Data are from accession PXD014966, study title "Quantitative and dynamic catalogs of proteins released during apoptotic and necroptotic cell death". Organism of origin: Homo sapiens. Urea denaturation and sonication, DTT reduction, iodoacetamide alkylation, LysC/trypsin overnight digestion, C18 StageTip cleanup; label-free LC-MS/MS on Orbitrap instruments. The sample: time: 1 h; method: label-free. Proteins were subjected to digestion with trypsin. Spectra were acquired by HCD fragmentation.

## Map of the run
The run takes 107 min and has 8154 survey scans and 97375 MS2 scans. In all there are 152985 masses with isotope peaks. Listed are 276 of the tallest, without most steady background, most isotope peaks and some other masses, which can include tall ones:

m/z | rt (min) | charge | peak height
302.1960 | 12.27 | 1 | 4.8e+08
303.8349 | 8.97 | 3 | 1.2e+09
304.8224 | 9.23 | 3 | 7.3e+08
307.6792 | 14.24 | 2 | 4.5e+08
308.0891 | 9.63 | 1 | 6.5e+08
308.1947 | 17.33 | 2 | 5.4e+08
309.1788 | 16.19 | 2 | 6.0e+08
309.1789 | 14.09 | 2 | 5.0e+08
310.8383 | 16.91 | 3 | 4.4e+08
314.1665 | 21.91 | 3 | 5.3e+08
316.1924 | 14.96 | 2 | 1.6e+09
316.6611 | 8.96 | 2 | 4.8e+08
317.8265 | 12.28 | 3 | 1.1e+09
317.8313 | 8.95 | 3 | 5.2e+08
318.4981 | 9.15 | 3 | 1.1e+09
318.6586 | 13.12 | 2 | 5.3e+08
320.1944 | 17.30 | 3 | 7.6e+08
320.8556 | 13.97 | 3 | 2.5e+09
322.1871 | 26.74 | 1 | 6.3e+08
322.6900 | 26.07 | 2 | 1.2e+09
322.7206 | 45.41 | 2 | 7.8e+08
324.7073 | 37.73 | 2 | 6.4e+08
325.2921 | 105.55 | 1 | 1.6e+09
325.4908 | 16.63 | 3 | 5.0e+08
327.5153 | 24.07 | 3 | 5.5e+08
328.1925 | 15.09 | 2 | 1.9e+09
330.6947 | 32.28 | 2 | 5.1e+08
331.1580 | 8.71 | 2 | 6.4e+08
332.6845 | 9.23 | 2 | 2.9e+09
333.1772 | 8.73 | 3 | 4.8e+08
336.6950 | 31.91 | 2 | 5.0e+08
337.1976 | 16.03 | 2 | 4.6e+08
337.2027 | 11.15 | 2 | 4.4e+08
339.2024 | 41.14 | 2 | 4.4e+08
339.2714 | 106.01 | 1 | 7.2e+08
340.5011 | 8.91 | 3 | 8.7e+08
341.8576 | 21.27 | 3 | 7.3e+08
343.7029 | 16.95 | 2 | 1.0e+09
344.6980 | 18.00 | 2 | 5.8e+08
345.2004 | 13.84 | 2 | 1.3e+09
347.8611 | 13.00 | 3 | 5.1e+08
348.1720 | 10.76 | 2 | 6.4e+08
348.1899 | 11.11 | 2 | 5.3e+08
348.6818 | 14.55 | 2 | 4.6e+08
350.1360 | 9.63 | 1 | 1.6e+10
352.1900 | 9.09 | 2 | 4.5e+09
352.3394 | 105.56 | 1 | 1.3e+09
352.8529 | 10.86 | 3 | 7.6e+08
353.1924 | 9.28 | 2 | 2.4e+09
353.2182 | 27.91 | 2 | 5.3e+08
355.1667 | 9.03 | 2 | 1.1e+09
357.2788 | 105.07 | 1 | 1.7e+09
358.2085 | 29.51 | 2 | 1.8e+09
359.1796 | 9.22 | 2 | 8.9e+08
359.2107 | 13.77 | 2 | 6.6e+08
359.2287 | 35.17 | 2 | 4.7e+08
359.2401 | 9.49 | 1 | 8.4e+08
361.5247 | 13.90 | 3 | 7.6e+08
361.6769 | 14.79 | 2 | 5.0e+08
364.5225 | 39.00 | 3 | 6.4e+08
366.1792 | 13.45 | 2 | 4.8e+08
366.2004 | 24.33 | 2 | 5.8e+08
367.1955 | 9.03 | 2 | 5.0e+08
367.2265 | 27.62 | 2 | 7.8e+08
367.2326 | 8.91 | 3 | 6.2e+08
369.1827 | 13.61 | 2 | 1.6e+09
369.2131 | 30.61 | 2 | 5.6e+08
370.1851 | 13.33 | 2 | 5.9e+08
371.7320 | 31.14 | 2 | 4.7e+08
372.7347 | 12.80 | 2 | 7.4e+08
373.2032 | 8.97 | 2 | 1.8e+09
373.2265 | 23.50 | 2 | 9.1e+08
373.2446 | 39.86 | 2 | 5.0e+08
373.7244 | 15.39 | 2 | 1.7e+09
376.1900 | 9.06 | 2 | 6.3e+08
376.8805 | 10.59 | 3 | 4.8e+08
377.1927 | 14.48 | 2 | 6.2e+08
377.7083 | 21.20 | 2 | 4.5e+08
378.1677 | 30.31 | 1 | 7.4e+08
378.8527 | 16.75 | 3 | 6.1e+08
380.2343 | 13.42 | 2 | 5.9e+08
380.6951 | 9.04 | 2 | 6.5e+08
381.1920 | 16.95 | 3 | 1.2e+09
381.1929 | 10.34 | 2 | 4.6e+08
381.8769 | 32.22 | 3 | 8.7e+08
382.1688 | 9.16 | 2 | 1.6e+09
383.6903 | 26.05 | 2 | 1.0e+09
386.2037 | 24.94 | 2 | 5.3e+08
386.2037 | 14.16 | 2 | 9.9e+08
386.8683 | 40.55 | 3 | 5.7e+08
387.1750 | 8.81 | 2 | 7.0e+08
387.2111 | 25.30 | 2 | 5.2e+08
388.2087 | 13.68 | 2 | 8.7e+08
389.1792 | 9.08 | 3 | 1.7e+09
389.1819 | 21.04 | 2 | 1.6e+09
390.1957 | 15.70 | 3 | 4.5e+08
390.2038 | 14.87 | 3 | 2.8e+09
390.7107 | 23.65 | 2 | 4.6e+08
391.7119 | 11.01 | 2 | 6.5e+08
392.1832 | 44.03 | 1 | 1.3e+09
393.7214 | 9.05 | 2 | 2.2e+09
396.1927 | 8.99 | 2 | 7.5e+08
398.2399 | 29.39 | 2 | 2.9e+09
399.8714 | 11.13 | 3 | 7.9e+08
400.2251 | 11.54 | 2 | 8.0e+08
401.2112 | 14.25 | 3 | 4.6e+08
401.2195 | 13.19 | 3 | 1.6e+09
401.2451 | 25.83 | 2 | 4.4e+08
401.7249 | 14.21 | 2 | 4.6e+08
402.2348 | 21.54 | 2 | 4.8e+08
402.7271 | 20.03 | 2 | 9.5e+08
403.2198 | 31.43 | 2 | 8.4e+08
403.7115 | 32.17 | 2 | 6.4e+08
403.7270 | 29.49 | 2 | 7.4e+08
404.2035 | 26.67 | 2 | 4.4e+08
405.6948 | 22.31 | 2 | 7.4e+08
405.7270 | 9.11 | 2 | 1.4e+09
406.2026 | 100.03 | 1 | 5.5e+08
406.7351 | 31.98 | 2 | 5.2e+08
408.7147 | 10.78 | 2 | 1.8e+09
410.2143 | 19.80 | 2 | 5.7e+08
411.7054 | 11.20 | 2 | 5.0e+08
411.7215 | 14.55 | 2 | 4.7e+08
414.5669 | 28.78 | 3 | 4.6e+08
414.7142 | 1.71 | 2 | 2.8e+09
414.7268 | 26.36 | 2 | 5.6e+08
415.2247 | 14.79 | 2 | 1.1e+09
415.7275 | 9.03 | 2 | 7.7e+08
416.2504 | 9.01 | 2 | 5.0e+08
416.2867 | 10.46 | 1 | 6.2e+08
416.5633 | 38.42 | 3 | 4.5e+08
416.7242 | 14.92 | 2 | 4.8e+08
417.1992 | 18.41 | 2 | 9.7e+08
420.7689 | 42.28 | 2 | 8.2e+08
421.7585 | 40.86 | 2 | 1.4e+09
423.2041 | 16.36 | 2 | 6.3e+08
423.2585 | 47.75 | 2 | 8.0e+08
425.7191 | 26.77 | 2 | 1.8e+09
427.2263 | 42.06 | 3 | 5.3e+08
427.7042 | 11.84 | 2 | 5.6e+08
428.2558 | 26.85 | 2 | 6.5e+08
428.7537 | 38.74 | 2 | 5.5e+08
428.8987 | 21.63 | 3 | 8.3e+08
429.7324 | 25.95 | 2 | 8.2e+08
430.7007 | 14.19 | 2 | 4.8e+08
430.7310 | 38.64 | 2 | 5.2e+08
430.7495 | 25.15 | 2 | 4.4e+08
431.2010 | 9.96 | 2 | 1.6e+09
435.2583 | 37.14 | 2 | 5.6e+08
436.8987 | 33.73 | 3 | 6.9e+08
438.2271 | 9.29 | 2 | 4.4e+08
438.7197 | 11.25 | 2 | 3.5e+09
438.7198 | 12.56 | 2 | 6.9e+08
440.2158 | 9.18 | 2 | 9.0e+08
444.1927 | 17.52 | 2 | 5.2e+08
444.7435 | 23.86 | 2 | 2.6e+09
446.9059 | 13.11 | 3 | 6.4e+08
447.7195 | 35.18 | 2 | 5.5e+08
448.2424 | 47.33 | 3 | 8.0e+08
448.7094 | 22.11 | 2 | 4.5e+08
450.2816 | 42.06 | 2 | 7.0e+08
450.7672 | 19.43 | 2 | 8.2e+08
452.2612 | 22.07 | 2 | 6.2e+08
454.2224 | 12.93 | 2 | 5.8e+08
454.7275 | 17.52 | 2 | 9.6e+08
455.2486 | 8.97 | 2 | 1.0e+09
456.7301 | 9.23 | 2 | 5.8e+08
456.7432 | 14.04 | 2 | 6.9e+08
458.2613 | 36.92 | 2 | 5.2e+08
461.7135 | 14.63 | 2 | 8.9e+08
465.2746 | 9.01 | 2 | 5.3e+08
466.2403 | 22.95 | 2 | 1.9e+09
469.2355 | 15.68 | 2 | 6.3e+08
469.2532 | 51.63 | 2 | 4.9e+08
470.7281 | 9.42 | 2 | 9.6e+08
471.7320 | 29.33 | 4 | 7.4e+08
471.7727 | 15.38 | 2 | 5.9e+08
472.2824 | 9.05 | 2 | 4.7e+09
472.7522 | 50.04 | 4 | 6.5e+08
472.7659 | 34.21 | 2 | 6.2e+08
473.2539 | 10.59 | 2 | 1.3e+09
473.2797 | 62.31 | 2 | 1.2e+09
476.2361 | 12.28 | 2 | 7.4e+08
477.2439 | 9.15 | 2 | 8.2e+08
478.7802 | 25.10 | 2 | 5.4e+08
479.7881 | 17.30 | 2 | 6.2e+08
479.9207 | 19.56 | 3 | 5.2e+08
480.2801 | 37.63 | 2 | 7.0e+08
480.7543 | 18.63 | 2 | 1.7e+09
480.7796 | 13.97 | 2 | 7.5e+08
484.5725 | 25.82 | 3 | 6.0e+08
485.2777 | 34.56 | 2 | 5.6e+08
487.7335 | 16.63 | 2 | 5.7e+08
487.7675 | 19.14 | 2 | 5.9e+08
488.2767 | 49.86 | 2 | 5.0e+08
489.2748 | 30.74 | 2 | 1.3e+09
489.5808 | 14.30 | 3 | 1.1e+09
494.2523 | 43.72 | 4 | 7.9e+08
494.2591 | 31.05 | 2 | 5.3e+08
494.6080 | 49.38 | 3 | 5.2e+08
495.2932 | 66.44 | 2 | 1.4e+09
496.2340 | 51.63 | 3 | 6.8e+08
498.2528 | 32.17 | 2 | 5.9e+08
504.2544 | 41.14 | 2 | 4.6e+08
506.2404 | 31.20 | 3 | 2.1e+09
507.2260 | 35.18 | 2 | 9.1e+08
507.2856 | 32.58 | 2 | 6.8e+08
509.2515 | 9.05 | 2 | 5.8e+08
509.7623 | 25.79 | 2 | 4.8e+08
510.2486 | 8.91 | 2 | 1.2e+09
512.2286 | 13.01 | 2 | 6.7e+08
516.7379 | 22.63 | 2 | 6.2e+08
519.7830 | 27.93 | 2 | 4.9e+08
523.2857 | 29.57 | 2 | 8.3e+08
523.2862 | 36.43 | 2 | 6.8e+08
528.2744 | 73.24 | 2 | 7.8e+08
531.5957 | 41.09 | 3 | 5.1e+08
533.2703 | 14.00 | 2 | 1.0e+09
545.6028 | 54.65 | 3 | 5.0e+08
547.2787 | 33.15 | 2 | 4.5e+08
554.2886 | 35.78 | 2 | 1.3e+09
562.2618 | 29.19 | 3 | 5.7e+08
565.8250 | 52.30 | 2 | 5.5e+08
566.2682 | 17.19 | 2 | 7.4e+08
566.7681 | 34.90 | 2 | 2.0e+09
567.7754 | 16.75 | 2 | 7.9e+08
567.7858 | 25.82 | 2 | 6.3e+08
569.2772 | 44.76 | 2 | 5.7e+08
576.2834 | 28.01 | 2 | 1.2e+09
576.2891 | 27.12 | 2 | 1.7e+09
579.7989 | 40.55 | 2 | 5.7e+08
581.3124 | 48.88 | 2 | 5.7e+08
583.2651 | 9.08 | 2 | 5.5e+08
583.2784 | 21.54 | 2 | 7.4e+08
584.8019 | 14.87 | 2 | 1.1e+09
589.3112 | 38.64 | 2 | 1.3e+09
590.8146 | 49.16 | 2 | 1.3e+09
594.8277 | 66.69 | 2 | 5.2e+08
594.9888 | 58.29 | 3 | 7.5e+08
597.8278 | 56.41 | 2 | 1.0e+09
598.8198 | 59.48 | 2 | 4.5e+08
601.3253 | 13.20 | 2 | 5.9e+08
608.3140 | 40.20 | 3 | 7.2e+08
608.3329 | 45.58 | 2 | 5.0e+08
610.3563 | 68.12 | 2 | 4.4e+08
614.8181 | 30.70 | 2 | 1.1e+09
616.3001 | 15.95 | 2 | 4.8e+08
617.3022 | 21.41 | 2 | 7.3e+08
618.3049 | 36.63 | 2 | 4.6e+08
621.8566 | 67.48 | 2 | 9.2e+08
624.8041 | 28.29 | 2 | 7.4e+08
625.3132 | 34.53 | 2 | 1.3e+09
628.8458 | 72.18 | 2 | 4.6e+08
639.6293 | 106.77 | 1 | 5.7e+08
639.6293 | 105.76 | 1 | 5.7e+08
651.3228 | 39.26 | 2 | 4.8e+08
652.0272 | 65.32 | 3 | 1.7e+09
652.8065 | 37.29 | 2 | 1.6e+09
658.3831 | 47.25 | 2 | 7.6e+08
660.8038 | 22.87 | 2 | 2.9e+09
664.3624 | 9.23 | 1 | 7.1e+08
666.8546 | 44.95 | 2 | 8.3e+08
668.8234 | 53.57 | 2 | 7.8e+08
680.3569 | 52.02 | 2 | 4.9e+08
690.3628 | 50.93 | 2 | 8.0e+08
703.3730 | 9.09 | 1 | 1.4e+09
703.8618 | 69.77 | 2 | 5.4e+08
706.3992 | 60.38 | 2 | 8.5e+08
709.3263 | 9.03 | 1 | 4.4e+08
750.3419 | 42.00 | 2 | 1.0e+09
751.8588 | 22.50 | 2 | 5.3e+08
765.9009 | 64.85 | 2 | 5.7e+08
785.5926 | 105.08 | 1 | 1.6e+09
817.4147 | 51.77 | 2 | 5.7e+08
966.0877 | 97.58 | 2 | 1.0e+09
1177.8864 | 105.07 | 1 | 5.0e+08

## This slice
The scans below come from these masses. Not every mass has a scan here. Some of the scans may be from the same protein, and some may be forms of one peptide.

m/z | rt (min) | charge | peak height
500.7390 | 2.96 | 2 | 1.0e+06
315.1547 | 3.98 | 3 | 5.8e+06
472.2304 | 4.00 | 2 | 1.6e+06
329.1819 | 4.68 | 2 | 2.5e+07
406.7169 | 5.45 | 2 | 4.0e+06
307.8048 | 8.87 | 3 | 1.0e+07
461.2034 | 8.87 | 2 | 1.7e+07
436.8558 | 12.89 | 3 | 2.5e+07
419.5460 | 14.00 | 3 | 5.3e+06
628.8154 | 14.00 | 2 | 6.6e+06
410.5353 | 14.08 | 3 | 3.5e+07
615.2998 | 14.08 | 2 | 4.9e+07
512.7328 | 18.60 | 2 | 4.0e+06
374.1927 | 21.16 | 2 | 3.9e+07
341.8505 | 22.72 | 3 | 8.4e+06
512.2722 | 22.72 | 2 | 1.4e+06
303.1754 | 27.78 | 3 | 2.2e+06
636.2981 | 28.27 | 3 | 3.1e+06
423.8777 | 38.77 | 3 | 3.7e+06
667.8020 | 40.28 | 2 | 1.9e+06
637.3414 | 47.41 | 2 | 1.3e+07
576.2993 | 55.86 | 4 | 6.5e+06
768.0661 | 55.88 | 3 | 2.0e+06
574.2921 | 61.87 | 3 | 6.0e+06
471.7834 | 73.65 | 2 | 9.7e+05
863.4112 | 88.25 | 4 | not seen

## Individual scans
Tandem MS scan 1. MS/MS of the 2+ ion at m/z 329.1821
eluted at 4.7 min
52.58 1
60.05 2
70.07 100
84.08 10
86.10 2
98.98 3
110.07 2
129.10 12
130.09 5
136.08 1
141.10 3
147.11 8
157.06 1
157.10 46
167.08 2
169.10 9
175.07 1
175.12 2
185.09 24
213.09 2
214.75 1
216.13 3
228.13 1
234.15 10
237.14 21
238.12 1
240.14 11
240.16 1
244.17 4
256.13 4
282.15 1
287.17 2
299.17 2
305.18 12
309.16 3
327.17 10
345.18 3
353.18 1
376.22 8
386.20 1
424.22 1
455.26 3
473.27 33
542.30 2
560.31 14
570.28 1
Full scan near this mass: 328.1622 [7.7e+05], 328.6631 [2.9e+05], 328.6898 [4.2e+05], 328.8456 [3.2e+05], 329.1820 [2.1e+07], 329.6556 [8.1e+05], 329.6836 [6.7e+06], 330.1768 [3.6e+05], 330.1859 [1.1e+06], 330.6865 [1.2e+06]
Peak annotations: [(70.07, "imm. P"), (157.10, "a2"), (473.27, "y5"), (185.09, "b2"), (237.14, "y5(2+)"), (560.31, "y6"), (305.18, "y3"), (129.10, "y1-18"), (240.14, "internal-PAA"), (327.17, "internal-SPAA"), (234.15, "y2"), (84.08, "imm. K-17"), (169.10, "internal-PA"), (376.22, "y4"), (147.11, "y1"), (130.09, "y1-17"), (256.13, "internal-SPA"), (141.10, "internal-PA-28"), (216.13, "y2-18"), (455.26, "y5-18"), (542.30, "y6-18"), (167.08, "b2-18"), (60.05, "imm. S"), (287.17, "y3-18"), (238.12, "internal-SPA-18"), (353.18, "b4"), (228.13, "y5-18(2+)"), (282.15, "b3"), (424.22, "b5")]
Call: PSPAASK [confident]

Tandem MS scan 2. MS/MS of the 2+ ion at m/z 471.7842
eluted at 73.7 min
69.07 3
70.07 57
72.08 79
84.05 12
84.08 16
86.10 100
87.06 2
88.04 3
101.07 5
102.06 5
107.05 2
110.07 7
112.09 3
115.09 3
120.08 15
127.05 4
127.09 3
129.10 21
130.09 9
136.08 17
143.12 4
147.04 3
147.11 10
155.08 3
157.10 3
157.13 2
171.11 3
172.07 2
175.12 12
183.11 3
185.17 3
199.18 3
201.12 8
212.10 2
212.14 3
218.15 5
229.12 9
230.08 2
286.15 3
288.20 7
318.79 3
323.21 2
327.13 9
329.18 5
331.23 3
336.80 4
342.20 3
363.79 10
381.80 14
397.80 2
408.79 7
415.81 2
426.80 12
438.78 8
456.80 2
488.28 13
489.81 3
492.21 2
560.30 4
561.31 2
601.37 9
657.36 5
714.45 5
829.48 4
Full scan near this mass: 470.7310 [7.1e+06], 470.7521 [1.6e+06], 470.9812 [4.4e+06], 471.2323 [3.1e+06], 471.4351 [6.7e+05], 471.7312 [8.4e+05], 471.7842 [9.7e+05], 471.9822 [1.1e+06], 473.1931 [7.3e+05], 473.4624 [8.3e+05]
Peak annotations: [(86.10, "imm. L/I"), (488.28, "y4"), (84.05, "imm. E-18"), (175.12, "y1"), (601.37, "y5"), (229.12, "b2"), (201.12, "a2"), (288.20, "y2"), (714.45, "y6"), (102.06, "imm. E"), (829.48, "y7"), (112.09, "imm. R-17"), (88.04, "imm. D"), (342.20, "b3")]
Call: IDIIAELR [confident]

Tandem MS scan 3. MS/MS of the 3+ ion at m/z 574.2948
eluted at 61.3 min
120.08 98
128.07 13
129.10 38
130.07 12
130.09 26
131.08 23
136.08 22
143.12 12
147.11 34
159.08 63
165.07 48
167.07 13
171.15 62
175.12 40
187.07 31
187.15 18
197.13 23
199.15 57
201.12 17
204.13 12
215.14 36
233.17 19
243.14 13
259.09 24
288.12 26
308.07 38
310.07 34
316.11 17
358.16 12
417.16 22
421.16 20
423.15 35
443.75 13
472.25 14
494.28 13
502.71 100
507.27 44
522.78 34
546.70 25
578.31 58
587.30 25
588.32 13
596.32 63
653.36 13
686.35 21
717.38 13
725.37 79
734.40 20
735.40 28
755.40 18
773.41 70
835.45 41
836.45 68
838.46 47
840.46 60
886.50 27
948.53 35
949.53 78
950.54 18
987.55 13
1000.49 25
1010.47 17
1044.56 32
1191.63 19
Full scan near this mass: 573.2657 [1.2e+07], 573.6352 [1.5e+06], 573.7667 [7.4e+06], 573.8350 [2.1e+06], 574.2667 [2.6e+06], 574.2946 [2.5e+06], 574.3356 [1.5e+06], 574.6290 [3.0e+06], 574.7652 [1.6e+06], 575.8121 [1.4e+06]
Peak annotations: [(120.08, "imm. F"), (773.41, "y7"), (159.08, "b2"), (596.32, "y11(2+)"), (129.10, "y1-18"), (147.11, "y1"), (522.78, "y10(2+)"), (1044.56, "y10"), (886.50, "y8"), (288.12, "b3"), (130.09, "y1-17"), (131.08, "a2"), (417.16, "b4"), (1191.63, "y11"), (316.11, "internal-GEE"), (201.12, "y2-17"), (717.38, "y13(2+)"), (494.28, "y9(2+)"), (987.55, "y9"), (443.75, "y8(2+)")]
Call: TGEEIFGTIGMRPNAK [confident]
Further peaks fit a co-eluting peptide: M[Oxidation]C[Carbamidomethyl]LFAGFQR [z=2] - y1 175.12, b2 308.07, b3 421.16, y4 507.27, y5 578.31, y6 725.37, y7 838.46

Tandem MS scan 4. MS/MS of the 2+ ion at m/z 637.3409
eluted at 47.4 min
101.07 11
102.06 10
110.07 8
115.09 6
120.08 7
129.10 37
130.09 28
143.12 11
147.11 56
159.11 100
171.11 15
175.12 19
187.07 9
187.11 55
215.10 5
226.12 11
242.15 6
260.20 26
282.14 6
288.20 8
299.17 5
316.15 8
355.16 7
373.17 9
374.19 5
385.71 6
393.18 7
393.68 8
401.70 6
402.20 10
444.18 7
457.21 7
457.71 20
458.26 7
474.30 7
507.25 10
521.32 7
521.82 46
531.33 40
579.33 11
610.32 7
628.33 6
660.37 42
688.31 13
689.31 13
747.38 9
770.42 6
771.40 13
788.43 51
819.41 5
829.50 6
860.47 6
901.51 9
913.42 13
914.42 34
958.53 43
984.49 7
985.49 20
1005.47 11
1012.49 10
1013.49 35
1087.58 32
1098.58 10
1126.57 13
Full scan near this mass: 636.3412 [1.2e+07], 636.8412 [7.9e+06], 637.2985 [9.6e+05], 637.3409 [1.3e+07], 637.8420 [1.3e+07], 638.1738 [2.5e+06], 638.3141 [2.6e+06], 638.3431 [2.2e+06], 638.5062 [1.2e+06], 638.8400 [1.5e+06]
Peak annotations: [(159.11, "a2"), (187.11, "b2"), (788.43, "y7"), (958.53, "y9"), (660.37, "y6"), (531.33, "y5"), (1087.58, "y10"), (175.12, "y1"), (171.11, "internal-GL"), (771.40, "y7-17"), (143.12, "internal-GL-28"), (101.07, "imm. Q"), (102.06, "imm. E"), (187.07, "internal-EG"), (373.17, "b4"), (901.51, "y8"), (288.20, "y2"), (316.15, "b3"), (355.16, "b4-18"), (474.30, "y4"), (385.71, "y7-18(2+)"), (628.33, "precursor-18(2+)"), (242.15, "internal-LQ"), (770.42, "y7-18"), (299.17, "internal-GLQ")]
Call: SVEGLQEGSVLR [confident]

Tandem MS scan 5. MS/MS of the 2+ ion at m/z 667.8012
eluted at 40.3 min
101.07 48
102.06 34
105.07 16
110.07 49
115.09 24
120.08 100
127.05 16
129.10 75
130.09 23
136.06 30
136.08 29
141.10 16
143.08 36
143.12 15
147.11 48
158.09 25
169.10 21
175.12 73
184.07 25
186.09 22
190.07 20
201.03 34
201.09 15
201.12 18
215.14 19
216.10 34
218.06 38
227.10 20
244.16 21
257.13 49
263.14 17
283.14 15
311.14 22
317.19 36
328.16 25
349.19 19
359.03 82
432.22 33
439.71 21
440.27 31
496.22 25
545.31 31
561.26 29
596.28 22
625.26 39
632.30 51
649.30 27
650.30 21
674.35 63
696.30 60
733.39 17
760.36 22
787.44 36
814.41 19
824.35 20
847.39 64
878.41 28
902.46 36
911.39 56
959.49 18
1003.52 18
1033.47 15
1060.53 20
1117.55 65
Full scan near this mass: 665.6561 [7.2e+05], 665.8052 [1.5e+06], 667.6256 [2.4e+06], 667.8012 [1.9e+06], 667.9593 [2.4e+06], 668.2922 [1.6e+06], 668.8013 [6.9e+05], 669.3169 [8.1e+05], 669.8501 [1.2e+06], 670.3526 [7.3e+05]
Peak annotations: [(175.12, "y1"), (1117.55, "y11"), (674.35, "y6"), (218.06, "b2"), (317.19, "y3"), (787.44, "y7"), (902.46, "y8"), (216.10, "internal-GGT"), (102.06, "imm. E"), (432.22, "y4"), (545.31, "y5"), (158.09, "y1-17"), (1060.53, "y10"), (190.07, "a2"), (1003.52, "y9")]
Call: GC[Carbamidomethyl]GGTDIELDAAR [confident]
Further peaks fit a co-eluting peptide: AANAAENDFSVSQAEM[Oxidation]SSR [z=3] - b2 143.08, b3 257.13, y3 349.19, y4 496.22, y5 625.26, y6 696.30, y7 824.35, y8 911.39

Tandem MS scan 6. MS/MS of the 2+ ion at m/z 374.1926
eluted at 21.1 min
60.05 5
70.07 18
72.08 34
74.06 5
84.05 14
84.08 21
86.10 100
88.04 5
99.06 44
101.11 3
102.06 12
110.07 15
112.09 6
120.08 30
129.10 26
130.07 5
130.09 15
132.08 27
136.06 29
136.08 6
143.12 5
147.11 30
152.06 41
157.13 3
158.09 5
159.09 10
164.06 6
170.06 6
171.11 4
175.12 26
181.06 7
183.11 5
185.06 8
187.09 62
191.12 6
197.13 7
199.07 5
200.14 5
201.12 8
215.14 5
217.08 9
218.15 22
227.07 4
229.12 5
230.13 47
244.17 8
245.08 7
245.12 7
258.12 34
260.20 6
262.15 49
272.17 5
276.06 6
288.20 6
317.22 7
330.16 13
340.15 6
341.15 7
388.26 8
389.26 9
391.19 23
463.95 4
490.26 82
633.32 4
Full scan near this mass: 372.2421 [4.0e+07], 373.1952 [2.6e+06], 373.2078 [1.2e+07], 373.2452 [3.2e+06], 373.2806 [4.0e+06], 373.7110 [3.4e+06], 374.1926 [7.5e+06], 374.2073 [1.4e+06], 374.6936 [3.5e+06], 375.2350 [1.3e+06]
Peak annotations: -
Call: no peptide assigned

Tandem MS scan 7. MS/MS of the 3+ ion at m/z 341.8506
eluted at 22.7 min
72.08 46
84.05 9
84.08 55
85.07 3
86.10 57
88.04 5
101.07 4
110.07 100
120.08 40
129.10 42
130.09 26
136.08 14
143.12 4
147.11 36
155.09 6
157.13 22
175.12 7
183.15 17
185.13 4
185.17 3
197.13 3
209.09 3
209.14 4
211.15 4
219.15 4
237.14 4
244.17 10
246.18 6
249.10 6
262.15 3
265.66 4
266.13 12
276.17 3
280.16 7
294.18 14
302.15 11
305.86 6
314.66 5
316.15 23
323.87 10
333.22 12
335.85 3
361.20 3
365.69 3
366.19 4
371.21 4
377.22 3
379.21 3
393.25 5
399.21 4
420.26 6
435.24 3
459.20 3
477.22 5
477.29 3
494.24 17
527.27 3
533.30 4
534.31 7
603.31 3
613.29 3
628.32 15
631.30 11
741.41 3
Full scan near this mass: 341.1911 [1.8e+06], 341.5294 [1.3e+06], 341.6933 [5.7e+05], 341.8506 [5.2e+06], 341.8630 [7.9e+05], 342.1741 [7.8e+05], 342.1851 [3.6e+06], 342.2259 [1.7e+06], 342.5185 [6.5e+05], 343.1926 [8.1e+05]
Peak annotations: [(110.07, "imm. H"), (86.10, "imm. L/I"), (84.08, "imm. K-17"), (72.08, "imm. V"), (129.10, "y1-18"), (120.08, "imm. F"), (147.11, "y1"), (130.09, "y1-17"), (316.15, "b5(2+)"), (494.24, "b4"), (628.32, "y5-17"), (294.18, "y2"), (266.13, "b2"), (631.30, "b5"), (84.05, "imm. Q-17"), (249.10, "b2-17"), (88.04, "imm. D"), (393.25, "y3"), (477.22, "b4-17"), (314.66, "y5-17(2+)"), (265.66, "y4(2+)"), (101.07, "imm. Q"), (209.14, "internal-HV-28"), (371.21, "y6-17(2+)"), (237.14, "internal-HV"), (365.69, "b6(2+)"), (361.20, "b3-18"), (276.17, "y2-18"), (197.13, "y3(2+)"), (379.21, "b3"), (335.85, "precursor-18(3+)"), (613.29, "b5-18"), (435.24, "y7-17(2+)"), (603.31, "a5")]
Call: HQLDHVFK [confident]

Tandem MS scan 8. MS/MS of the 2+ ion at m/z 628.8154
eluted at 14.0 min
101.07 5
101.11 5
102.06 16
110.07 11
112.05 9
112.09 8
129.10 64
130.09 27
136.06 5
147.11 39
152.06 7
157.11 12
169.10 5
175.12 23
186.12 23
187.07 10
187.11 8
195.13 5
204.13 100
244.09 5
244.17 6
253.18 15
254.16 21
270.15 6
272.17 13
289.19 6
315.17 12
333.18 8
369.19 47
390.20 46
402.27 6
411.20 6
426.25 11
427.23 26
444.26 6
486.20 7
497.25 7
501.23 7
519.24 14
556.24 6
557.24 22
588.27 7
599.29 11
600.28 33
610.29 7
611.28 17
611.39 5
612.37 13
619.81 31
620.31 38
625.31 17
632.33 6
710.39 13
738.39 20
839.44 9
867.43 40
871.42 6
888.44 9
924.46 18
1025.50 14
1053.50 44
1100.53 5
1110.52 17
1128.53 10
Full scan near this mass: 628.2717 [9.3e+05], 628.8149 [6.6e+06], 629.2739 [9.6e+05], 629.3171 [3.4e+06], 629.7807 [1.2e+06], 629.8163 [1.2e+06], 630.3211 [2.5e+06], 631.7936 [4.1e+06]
Peak annotations: [(204.13, "y2"), (129.10, "y1-18"), (369.19, "b3"), (390.20, "y4"), (1053.50, "b9"), (867.43, "b7"), (147.11, "y1"), (620.31, "precursor-17(2+)"), (619.81, "precursor-18(2+)"), (130.09, "y1-17"), (186.12, "y2-18"), (254.16, "b2"), (738.39, "b6"), (924.46, "b8"), (625.31, "b5"), (1110.52, "b10"), (102.06, "imm. E"), (1025.50, "a9"), (519.24, "y5"), (710.39, "a6"), (315.17, "y3-18"), (187.07, "internal-Q[Deamidated]G"), (839.44, "a7"), (888.44, "y8"), (333.18, "y3"), (112.09, "imm. R-17"), (187.11, "y2-17"), (497.25, "b4"), (501.23, "y5-18"), (632.33, "y6"), (871.42, "y8-17"), (244.09, "internal-DQ"), (101.11, "imm. K"), (101.07, "imm. Q"), (1100.53, "y10")]
Call: RPDQQLQ[Deamidated]GEGK [confident]

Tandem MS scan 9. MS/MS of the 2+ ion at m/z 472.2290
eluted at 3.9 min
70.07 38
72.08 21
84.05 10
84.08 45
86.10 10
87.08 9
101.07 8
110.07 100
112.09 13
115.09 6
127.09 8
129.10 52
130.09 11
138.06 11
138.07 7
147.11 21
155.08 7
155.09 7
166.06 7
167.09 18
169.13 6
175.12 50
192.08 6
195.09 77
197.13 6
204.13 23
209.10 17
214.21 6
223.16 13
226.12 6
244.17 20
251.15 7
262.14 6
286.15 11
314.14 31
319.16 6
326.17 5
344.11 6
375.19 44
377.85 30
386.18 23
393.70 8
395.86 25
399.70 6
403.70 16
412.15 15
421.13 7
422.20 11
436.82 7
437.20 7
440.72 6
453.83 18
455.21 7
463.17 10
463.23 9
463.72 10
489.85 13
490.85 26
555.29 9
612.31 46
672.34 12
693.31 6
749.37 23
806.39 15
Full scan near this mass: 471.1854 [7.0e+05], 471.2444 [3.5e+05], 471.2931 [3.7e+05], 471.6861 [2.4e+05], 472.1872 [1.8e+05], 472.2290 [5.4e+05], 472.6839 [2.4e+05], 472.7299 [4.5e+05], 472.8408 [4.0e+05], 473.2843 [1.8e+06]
Peak annotations: [(110.07, "imm. H"), (195.09, "b2"), (175.12, "y1"), (612.31, "y6"), (375.19, "y7(2+)"), (70.07, "imm. P"), (314.14, "b3-18"), (749.37, "y7"), (167.09, "a2"), (403.70, "y8(2+)"), (806.39, "y8"), (112.09, "imm. R-17"), (286.15, "y2-18"), (84.05, "imm. E-18"), (463.72, "precursor-17(2+)"), (555.29, "y5"), (463.23, "precursor-18(2+)"), (127.09, "internal-GP-28"), (155.08, "internal-GP")]
Call: HGHGGPPER [confident]

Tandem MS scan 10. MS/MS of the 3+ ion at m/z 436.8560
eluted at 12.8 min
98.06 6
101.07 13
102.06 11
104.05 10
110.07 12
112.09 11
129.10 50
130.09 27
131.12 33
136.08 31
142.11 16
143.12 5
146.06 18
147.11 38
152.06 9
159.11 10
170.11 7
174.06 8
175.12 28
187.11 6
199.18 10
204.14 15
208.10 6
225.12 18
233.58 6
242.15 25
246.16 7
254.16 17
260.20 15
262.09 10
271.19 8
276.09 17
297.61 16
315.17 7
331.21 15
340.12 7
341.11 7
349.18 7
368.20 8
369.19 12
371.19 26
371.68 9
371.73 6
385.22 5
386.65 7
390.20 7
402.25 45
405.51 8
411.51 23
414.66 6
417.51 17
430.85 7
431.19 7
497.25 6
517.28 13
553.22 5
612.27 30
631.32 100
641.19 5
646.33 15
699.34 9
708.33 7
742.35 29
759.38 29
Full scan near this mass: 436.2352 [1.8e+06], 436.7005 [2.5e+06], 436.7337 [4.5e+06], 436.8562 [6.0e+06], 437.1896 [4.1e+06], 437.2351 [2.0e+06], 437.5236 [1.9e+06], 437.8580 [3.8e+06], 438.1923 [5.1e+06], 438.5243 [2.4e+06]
Peak annotations: -
Call: not identified

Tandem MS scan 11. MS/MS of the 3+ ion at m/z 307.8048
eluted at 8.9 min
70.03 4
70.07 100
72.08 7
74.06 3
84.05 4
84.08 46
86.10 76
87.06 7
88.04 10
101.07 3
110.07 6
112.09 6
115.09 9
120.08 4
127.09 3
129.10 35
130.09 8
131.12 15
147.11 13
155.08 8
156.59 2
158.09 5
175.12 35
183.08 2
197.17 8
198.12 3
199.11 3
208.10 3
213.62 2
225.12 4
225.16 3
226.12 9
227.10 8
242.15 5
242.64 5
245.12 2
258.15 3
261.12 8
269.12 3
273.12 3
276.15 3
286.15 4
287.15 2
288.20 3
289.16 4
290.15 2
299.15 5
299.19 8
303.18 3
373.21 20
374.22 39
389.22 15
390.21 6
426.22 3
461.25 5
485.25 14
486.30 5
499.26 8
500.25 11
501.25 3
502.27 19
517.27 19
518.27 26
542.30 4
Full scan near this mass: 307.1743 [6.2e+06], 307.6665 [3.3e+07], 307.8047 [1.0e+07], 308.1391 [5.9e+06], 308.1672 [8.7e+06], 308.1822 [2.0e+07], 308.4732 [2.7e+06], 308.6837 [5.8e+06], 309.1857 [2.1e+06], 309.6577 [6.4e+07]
Peak annotations: [(175.12, "y1"), (87.06, "a1"), (110.07, "imm. H"), (112.09, "imm. R-17"), (158.09, "y1-17"), (289.16, "y2"), (120.08, "imm. F"), (426.22, "y3"), (287.15, "y4(2+)"), (213.62, "y3(2+)")]
Call: NSM[Oxidation]FHNR [fairly confident]

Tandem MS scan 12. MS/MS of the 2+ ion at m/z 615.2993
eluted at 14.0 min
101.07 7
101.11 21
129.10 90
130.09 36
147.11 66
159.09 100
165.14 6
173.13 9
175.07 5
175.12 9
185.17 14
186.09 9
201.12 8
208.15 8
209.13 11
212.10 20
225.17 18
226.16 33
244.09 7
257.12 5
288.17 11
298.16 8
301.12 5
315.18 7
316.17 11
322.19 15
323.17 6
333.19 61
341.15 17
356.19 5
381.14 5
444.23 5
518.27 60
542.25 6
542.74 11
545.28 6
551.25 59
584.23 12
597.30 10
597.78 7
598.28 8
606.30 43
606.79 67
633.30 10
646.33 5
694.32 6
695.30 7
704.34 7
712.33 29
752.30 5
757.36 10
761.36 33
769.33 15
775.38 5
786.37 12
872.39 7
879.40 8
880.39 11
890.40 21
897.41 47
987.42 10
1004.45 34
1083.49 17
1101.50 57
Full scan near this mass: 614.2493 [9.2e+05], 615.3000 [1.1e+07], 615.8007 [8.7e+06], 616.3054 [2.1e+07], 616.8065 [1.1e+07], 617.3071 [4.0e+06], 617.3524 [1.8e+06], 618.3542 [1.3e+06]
Peak annotations: [(159.09, "imm. W"), (129.10, "y1-18"), (606.79, "precursor-17(2+)"), (147.11, "y1"), (333.19, "y2"), (518.27, "y4"), (551.25, "y10(2+)"), (1101.50, "y10"), (897.41, "b9"), (606.30, "precursor-18(2+)"), (130.09, "y1-17"), (1004.45, "y9"), (761.36, "y7"), (226.16, "b2"), (712.33, "b7"), (101.11, "a1"), (890.40, "y8"), (212.10, "internal-PN"), (341.15, "internal-PNE"), (1083.49, "b10"), (322.19, "b3-18"), (584.23, "internal-PNEGAD"), (316.17, "y2-17"), (880.39, "b9-17"), (209.13, "b2-17"), (542.74, "y10-17(2+)"), (633.30, "y5"), (987.42, "y9-17"), (597.30, "b6"), (186.09, "internal-GQ"), (208.15, "b2-18"), (879.40, "b9-18"), (704.34, "y6"), (315.18, "y2-18"), (872.39, "y8-18"), (244.09, "internal-NE"), (101.07, "imm. Q"), (695.30, "b7-17"), (542.25, "b10(2+)"), (694.32, "b7-18"), (323.17, "b3-17"), (301.12, "internal-NEG"), (444.23, "y3-17")]
Call: KPNEGADGQWK [confident]

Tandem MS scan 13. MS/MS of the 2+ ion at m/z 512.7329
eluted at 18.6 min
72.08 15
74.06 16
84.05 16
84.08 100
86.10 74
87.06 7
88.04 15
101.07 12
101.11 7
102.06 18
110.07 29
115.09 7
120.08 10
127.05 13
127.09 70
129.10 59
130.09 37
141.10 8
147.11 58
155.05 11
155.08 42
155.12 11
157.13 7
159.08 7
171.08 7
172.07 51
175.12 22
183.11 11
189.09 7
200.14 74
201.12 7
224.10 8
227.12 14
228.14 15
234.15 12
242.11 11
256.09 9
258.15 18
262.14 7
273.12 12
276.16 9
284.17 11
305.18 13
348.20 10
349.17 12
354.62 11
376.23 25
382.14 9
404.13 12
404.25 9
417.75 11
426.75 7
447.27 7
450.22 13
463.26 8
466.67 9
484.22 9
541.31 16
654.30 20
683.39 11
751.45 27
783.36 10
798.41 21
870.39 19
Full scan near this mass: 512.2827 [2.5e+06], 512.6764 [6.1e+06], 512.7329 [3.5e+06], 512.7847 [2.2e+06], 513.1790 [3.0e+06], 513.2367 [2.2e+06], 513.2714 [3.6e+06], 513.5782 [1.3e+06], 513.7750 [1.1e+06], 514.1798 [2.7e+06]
Peak annotations: [(84.08, "imm. K-17"), (127.09, "a2"), (129.10, "y1-18"), (147.11, "y1"), (155.08, "b2"), (130.09, "y1-17"), (654.30, "y6"), (870.39, "y8"), (102.06, "imm. E"), (84.05, "imm. E-18"), (74.06, "imm. T"), (88.04, "imm. D"), (450.22, "y4"), (349.17, "y3"), (242.11, "b3"), (120.08, "imm. F"), (783.36, "y7"), (484.22, "y9(2+)"), (224.10, "b3-18"), (101.11, "imm. K"), (262.14, "y2")]
Call: GPSEGFTSDK [confident]
Further peaks fit a co-eluting peptide: GNTPLHVASK [z=2] - b2 172.07, y2 234.15, b3 273.12, y3 305.18, y4 404.25, y5 541.31, y7 751.45

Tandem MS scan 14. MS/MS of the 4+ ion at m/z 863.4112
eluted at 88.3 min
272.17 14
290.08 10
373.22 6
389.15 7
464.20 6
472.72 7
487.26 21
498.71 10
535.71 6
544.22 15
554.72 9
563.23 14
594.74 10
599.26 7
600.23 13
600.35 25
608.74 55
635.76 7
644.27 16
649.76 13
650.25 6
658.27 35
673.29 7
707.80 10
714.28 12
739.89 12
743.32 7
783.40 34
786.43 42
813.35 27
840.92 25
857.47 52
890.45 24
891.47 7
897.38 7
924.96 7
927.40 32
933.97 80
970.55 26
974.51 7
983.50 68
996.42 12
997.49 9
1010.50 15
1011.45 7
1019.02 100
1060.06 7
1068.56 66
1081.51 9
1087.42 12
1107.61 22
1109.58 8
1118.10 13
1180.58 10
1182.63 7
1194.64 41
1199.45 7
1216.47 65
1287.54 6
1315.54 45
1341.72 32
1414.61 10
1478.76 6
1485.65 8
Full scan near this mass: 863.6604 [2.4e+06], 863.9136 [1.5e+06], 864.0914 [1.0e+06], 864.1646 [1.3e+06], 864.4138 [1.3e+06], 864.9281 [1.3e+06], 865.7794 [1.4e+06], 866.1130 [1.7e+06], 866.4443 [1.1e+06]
Peak annotations: [(1019.02, "y18(2+)"), (933.97, "y16(2+)"), (983.50, "y17(2+)"), (1068.56, "y19(2+)"), (1216.47, "b10"), (608.74, "b10(2+)"), (857.47, "y7"), (1315.54, "b11"), (786.43, "y6"), (1194.64, "y10"), (658.27, "b11(2+)"), (783.40, "y13(2+)"), (927.40, "b8"), (1341.72, "y11"), (813.35, "b7"), (970.55, "y8"), (600.35, "y5"), (840.92, "y14(2+)"), (890.45, "y15(2+)"), (1107.61, "y9"), (487.26, "y4"), (544.22, "b9(2+)"), (1010.50, "y18-17(2+)"), (272.17, "y2"), (600.23, "b10-17(2+)"), (1118.10, "y20(2+)"), (649.76, "b11-17(2+)"), (1087.42, "b9"), (739.89, "y12(2+)"), (714.28, "b6"), (290.08, "internal-C[Carbamidomethyl]E"), (707.80, "b12(2+)"), (1414.61, "b12"), (1485.65, "b13"), (1109.58, "y20-17(2+)"), (924.96, "y16-18(2+)"), (974.51, "y17-18(2+)"), (743.32, "b13(2+)"), (599.26, "b5"), (1199.45, "b10-17"), (373.22, "y3"), (1478.76, "y12"), (535.71, "b9-17(2+)"), (464.20, "b8(2+)"), (1287.54, "a11")]
Call: ANEFHDVNC[Carbamidomethyl]EVVAVSVDSHFSHLAWINTPR [confident]

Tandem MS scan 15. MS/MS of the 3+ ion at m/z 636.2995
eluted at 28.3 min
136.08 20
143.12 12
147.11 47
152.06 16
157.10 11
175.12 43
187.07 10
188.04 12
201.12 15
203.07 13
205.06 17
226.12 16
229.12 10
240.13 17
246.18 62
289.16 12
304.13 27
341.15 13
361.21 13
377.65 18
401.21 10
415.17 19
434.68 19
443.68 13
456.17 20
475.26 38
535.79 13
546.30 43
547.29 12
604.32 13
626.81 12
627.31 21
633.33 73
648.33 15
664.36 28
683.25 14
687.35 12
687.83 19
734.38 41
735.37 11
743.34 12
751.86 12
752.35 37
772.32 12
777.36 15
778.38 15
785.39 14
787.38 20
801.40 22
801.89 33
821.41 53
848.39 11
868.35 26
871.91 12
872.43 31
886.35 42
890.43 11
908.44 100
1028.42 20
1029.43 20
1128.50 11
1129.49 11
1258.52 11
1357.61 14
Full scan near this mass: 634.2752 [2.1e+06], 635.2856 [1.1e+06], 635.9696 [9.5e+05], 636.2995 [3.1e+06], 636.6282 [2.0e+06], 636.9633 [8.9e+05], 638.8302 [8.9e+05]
Peak annotations: [(908.44, "y9"), (633.33, "y6"), (821.41, "y8"), (546.30, "y5"), (175.12, "y1"), (886.35, "b10"), (734.38, "y7"), (475.26, "y4"), (868.35, "b10-18"), (456.17, "b4"), (226.12, "b2"), (341.15, "b3"), (772.32, "b8"), (289.16, "y2"), (890.43, "y9-18")]
Call: PQDDSGTAGGISSTSASVNR [confident]

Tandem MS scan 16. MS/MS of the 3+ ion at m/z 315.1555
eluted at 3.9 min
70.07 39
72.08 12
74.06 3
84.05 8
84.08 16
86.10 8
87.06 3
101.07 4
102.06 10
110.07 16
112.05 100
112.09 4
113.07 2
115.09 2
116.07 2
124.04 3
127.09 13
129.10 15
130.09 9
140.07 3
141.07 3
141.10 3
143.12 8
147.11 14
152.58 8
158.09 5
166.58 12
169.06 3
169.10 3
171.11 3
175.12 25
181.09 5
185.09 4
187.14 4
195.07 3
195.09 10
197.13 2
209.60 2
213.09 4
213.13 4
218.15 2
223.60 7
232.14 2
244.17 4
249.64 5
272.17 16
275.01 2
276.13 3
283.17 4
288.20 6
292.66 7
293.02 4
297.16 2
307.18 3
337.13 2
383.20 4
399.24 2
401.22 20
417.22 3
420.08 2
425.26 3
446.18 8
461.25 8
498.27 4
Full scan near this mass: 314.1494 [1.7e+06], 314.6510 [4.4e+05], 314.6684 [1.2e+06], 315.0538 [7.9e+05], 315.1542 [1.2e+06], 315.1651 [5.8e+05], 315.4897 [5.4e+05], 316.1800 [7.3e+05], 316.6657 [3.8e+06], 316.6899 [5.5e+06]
Peak annotations: [(70.07, "imm. P"), (175.12, "y1"), (401.22, "y3"), (110.07, "imm. H"), (166.58, "b3(2+)"), (195.09, "b2"), (102.06, "imm. E"), (84.05, "imm. E-18"), (223.60, "b5(2+)"), (158.09, "y1-17"), (249.64, "y4(2+)"), (383.20, "y3-18"), (498.27, "y4"), (112.09, "imm. R-17")]
Call: HGHGGPPER [confident]

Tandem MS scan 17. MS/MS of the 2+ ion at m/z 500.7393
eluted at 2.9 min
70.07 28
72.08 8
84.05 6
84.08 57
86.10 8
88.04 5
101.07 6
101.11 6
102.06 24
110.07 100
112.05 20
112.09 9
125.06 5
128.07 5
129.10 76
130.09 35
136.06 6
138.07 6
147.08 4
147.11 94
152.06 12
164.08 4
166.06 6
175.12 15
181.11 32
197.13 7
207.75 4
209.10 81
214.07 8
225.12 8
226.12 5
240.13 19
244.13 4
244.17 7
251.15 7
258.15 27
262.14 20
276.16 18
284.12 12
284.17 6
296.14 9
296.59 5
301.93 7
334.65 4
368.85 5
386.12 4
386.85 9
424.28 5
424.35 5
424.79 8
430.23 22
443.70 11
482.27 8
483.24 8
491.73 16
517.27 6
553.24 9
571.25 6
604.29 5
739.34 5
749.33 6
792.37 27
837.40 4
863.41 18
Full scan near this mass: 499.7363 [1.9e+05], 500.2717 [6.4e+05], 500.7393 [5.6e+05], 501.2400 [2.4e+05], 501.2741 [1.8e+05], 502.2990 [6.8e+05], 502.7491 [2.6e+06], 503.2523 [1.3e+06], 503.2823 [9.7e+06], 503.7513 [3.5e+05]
Peak annotations: [(110.07, "imm. H"), (147.11, "y1"), (209.10, "b2"), (129.10, "y1-18"), (84.08, "imm. K-17"), (130.09, "y1-17"), (181.11, "a2"), (70.07, "imm. P"), (792.37, "y8"), (430.23, "y4"), (262.14, "y2"), (863.41, "y9"), (491.73, "precursor-18(2+)"), (284.12, "internal-PAD"), (553.24, "b6-18"), (296.14, "b3"), (517.27, "y5"), (101.11, "imm. K"), (571.25, "b6"), (739.34, "b8"), (88.04, "imm. D"), (244.13, "y2-18"), (334.65, "b7(2+)")]
Call: HASTSSPADK [confident]

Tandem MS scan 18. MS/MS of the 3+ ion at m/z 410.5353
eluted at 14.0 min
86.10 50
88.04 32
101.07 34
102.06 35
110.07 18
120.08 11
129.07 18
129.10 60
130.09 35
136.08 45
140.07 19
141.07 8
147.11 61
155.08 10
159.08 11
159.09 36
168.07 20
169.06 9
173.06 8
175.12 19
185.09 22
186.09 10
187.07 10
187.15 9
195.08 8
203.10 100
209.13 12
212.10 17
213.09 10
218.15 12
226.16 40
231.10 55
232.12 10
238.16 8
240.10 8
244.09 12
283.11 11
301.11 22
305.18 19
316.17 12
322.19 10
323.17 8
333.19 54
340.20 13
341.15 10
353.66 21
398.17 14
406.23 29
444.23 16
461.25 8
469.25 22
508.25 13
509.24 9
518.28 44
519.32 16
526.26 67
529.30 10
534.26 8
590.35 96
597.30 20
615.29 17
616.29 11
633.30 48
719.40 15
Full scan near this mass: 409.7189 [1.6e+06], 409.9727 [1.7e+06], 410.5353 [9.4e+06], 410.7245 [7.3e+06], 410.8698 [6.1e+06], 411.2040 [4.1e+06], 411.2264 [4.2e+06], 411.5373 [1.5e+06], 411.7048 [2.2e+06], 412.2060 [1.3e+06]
Same neutral mass as scan 12, at another charge and at about the same time. The peaks in common include scan 12's b2, b6, y1, y2, y4 and y5.
Peak annotations: [(526.26, "b5"), (147.11, "y1"), (129.10, "y1-18"), (333.19, "y2"), (633.30, "y5"), (518.28, "y4"), (226.16, "b2"), (159.09, "imm. W"), (130.09, "y1-17"), (102.06, "imm. E"), (101.07, "imm. Q"), (88.04, "imm. D"), (301.11, "internal-NEG"), (469.25, "b4"), (597.30, "b6"), (615.29, "y5-18"), (444.23, "y3-17"), (398.17, "internal-PNEG"), (340.20, "b3"), (508.25, "b5-18"), (209.13, "b2-17"), (244.09, "internal-GAD"), (316.17, "y2-17"), (283.11, "internal-NEG-18"), (322.19, "b3-18"), (341.15, "internal-PNE"), (461.25, "y3"), (323.17, "b3-17")]
Call: KPNEGADGQWK [confident]
Further peaks fit a co-eluting peptide: TEALTSAK [z=2] - y2 218.15, b2 231.10, y3 305.18, y4 406.23, y6 590.35, y7 719.40

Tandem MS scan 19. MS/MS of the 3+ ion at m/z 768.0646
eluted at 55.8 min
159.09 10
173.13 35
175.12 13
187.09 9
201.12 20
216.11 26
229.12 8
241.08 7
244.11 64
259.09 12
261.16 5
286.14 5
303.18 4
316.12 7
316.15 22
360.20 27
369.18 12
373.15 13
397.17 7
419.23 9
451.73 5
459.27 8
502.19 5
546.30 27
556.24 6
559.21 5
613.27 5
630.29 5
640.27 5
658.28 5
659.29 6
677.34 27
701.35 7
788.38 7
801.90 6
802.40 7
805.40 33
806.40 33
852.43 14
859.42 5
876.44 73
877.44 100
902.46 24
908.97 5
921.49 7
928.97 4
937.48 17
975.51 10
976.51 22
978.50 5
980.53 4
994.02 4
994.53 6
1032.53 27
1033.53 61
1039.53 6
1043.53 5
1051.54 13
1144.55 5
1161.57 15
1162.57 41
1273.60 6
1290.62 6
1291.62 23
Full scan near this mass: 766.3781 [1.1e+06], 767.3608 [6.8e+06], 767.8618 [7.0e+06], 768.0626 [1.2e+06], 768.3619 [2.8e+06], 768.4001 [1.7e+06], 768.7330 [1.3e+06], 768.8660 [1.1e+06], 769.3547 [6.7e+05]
Peak annotations: [(173.13, "a2"), (806.40, "y8+i"), (805.40, "y8"), (902.46, "y9"), (316.15, "b3"), (201.12, "b2"), (937.48, "y19(2+)"), (852.43, "y17(2+)"), (1051.54, "y21(2+)"), (419.23, "y4"), (802.40, "y16(2+)+i"), (701.35, "y7-17"), (788.38, "y8-17"), (1039.53, "y10"), (994.53, "y20(2+)+i"), (801.90, "y16(2+)"), (286.14, "internal-DLG"), (451.73, "y9(2+)"), (908.97, "y18(2+)"), (261.16, "y2"), (994.02, "y20(2+)"), (928.97, "y19-17(2+)")]
Call: TVDLGLTGNHGVVHPSLADSANK [confident]
Further peaks fit a co-eluting peptide: GWEEGVAQMSVGQR [z=2] - y1 175.12, b2 244.11, y2 303.18, y3 360.20, b3 373.15, y4 459.27, y5 546.30, b5 559.21, b6 658.28, y6 677.34, y8 876.44, y9 975.51, y10 1032.53, y11 1161.57, y12 1290.62

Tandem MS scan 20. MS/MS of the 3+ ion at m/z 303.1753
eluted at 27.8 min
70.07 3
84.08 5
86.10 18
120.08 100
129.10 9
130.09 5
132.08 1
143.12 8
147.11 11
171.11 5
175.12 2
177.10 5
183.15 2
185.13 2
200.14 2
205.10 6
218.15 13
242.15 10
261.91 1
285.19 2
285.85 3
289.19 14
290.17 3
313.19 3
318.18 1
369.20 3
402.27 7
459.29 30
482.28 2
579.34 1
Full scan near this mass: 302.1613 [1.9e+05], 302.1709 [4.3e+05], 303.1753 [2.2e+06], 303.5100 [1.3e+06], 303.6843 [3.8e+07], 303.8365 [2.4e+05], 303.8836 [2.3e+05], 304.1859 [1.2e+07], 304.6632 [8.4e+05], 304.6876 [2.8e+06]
Peak annotations: [(86.10, "imm. L/I"), (242.15, "b3"), (143.12, "a2"), (171.11, "b2"), (70.07, "imm. P"), (290.17, "y5(2+)"), (369.20, "y3"), (482.28, "y4"), (175.12, "y1"), (579.34, "y5")]
Call: GLASPLGHR [confident]

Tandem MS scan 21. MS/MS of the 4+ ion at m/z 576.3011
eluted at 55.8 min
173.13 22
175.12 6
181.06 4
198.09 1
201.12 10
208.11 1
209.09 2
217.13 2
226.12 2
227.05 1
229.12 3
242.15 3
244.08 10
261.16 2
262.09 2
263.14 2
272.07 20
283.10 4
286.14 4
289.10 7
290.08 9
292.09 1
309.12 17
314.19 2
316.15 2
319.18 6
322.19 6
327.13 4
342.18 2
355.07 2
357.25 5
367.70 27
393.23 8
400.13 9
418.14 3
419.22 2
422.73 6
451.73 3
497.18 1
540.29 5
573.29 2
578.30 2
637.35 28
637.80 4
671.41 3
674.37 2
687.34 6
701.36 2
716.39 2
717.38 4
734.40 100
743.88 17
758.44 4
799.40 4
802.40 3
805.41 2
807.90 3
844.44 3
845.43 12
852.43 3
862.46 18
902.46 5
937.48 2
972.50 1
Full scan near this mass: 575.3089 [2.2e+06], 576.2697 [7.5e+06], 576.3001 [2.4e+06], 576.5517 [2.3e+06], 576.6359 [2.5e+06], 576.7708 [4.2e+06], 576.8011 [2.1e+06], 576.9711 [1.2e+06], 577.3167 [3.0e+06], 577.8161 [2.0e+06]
Same neutral mass as scan 19, at another charge and at about the same time. Shared peaks include that scan's b3, y2, y4, y8, y9, y9(2+), y17(2+) and y19(2+).
Peak annotations: [(173.13, "a2"), (201.12, "b2"), (902.46, "y9"), (451.73, "y9(2+)"), (852.43, "y17(2+)"), (419.22, "y4"), (805.41, "y8"), (316.15, "b3"), (261.16, "y2"), (937.48, "y19(2+)"), (701.36, "y21(3+)")]
Call: TVDLGLTGNHGVVHPSLADSANK [fairly confident]
Further peaks fit a co-eluting peptide: EC[Carbamidomethyl]QPPFAFR [z=2] - y1 175.12, b2 290.08, y2 322.19, y3 393.23, b3 418.14, y4 540.29, y5 637.35, y6 734.40, y7 862.46

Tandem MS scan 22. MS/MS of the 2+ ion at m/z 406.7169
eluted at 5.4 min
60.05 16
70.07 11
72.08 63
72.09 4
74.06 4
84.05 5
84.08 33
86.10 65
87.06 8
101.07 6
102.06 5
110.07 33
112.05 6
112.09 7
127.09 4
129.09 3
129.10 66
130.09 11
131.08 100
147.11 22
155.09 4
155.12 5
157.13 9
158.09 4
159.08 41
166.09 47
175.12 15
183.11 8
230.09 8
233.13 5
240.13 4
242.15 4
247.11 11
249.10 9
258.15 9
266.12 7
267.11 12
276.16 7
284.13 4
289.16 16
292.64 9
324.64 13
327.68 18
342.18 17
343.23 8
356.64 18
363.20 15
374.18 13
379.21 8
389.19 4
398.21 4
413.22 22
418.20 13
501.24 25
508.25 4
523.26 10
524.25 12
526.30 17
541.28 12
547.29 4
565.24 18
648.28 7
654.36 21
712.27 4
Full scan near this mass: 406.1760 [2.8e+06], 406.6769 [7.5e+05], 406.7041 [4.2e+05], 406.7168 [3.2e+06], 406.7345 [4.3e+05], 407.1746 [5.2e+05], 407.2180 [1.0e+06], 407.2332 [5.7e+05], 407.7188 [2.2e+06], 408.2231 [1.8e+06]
Peak annotations: [(131.08, "a2"), (129.10, "y1-18"), (86.10, "imm. L/I"), (159.08, "b2"), (84.08, "imm. K-17"), (110.07, "imm. H"), (413.22, "y3"), (147.11, "y1"), (654.36, "y5"), (327.68, "y5(2+)"), (60.05, "a1"), (363.20, "y6(2+)"), (524.25, "y4-17"), (267.11, "internal-HE"), (541.28, "y4"), (130.09, "y1-17"), (523.26, "y4-18"), (249.10, "internal-HE-18"), (258.15, "y2-18"), (379.21, "internal-LQH"), (276.16, "y2"), (266.12, "internal-QH"), (101.07, "imm. Q"), (102.06, "imm. E"), (84.05, "imm. E-18"), (242.15, "internal-LQ"), (398.21, "precursor-17(2+)"), (508.25, "internal-LQHE")]
Call: SALQHEK [confident]
Further peaks fit a co-eluting peptide: VM[Oxidation]M[Oxidation]EGGR [z=2] - y1 175.12, b2 247.11, y3 289.16, y4 418.20, y5 565.24, y6 712.27

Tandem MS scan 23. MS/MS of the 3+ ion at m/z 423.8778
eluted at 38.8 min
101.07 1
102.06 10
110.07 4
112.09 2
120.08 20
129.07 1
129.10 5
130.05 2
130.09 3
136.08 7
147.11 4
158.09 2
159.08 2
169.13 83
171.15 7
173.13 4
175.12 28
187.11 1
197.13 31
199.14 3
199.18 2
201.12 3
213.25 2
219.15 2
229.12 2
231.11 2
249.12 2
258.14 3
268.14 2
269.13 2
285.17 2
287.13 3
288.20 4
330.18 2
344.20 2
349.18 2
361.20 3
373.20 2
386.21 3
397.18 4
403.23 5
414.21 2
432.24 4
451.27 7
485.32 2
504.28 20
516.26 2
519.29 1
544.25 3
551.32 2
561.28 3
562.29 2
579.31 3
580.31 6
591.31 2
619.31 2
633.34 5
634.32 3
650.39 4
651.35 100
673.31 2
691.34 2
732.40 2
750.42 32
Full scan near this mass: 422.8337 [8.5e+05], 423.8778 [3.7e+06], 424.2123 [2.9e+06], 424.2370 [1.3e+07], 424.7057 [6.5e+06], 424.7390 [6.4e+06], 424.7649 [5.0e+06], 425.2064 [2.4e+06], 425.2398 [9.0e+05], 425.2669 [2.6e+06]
Peak annotations: [(175.12, "y1"), (120.08, "imm. F"), (102.06, "imm. E"), (451.27, "y3"), (136.08, "imm. Y"), (580.31, "y4"), (288.20, "y2"), (397.18, "b3-17"), (561.28, "b4"), (544.25, "b4-17"), (414.21, "b3"), (268.14, "b2-17"), (691.34, "y5-18"), (158.09, "y1-17"), (562.29, "y4-18"), (112.09, "imm. R-17"), (285.17, "b2"), (101.07, "a1")]
Call: QREFEEYIR [confident]

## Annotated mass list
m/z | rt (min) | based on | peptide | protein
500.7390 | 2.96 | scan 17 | HASTSSPADK | UBR4
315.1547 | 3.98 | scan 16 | HGHGGPPER | SAFB2
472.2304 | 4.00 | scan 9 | HGHGGPPER | SAFB2
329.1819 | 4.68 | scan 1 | PSPAASK | PRDX3
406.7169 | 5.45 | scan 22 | SALQHEK | CLUH
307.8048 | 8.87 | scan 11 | NSM[Oxidation]FHNR | PRMT1
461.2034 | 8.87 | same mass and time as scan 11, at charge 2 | NSM[Oxidation]FHNR | PRMT1
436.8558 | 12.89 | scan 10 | unassigned | -
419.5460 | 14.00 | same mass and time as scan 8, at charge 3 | RPDQQLQ[Deamidated]GEGK | SERBP1
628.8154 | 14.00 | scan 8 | RPDQQLQ[Deamidated]GEGK | SERBP1
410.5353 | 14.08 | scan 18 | KPNEGADGQWK | SERBP1
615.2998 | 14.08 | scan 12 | KPNEGADGQWK | SERBP1
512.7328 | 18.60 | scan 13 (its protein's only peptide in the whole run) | GPSEGFTSDK | ZNF106 (rests on one peptide)
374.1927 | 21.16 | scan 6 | unassigned | -
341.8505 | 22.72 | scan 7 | HQLDHVFK | CLUH
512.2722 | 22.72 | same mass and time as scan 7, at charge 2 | HQLDHVFK | CLUH
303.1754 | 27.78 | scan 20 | GLASPLGHR | GTF3C2
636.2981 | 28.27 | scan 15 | PQDDSGTAGGISSTSASVNR | UBR4
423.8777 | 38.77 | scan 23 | QREFEEYIR | TCERG1
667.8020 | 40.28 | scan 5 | GC[Carbamidomethyl]GGTDIELDAAR | BRF1
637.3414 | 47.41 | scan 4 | SVEGLQEGSVLR | CLUH
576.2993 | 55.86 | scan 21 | TVDLGLTGNHGVVHPSLADSANK | ACAD9
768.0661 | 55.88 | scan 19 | TVDLGLTGNHGVVHPSLADSANK | ACAD9
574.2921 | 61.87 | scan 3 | TGEEIFGTIGMRPNAK | PRMT1
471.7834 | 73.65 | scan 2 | IDIIAELR | METTL5
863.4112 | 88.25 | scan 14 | ANEFHDVNC[Carbamidomethyl]EVVAVSVDSHFSHLAWINTPR | PRDX3

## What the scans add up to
- Scans 1 and 14: 2 peptides of Thioredoxin-dependent peroxide reductase, mitochondrial (PRDX3, P30048). These scans cover residues 119-148 and 242-248 of its 256 residues.
- Scans 3 and 11: 2 peptides of Protein arginine N-methyltransferase 1 (PRMT1, Q99873). These scans cover residues 78-84 and 327-342 of its 371 residues.
- Scans 4, 7 and 22: 3 peptides of Clustered mitochondria protein homolog (CLUH, O75153). These scans cover residues 106-117, 803-810 and 1164-1170 of its 1309 residues.
- Scans 8, 12 and 18: 2 peptides of SERPINE1 mRNA-binding protein 1 (SERBP1, Q8NC51). These scans cover residues 112-122 and 310-320 of its 408 residues.
- Scans 15 and 17: 2 peptides of E3 ubiquitin-protein ligase UBR4 (UBR4, Q5T4S7). These scans cover residues 1758-1767 and 3775-3794 of its 5183 residues.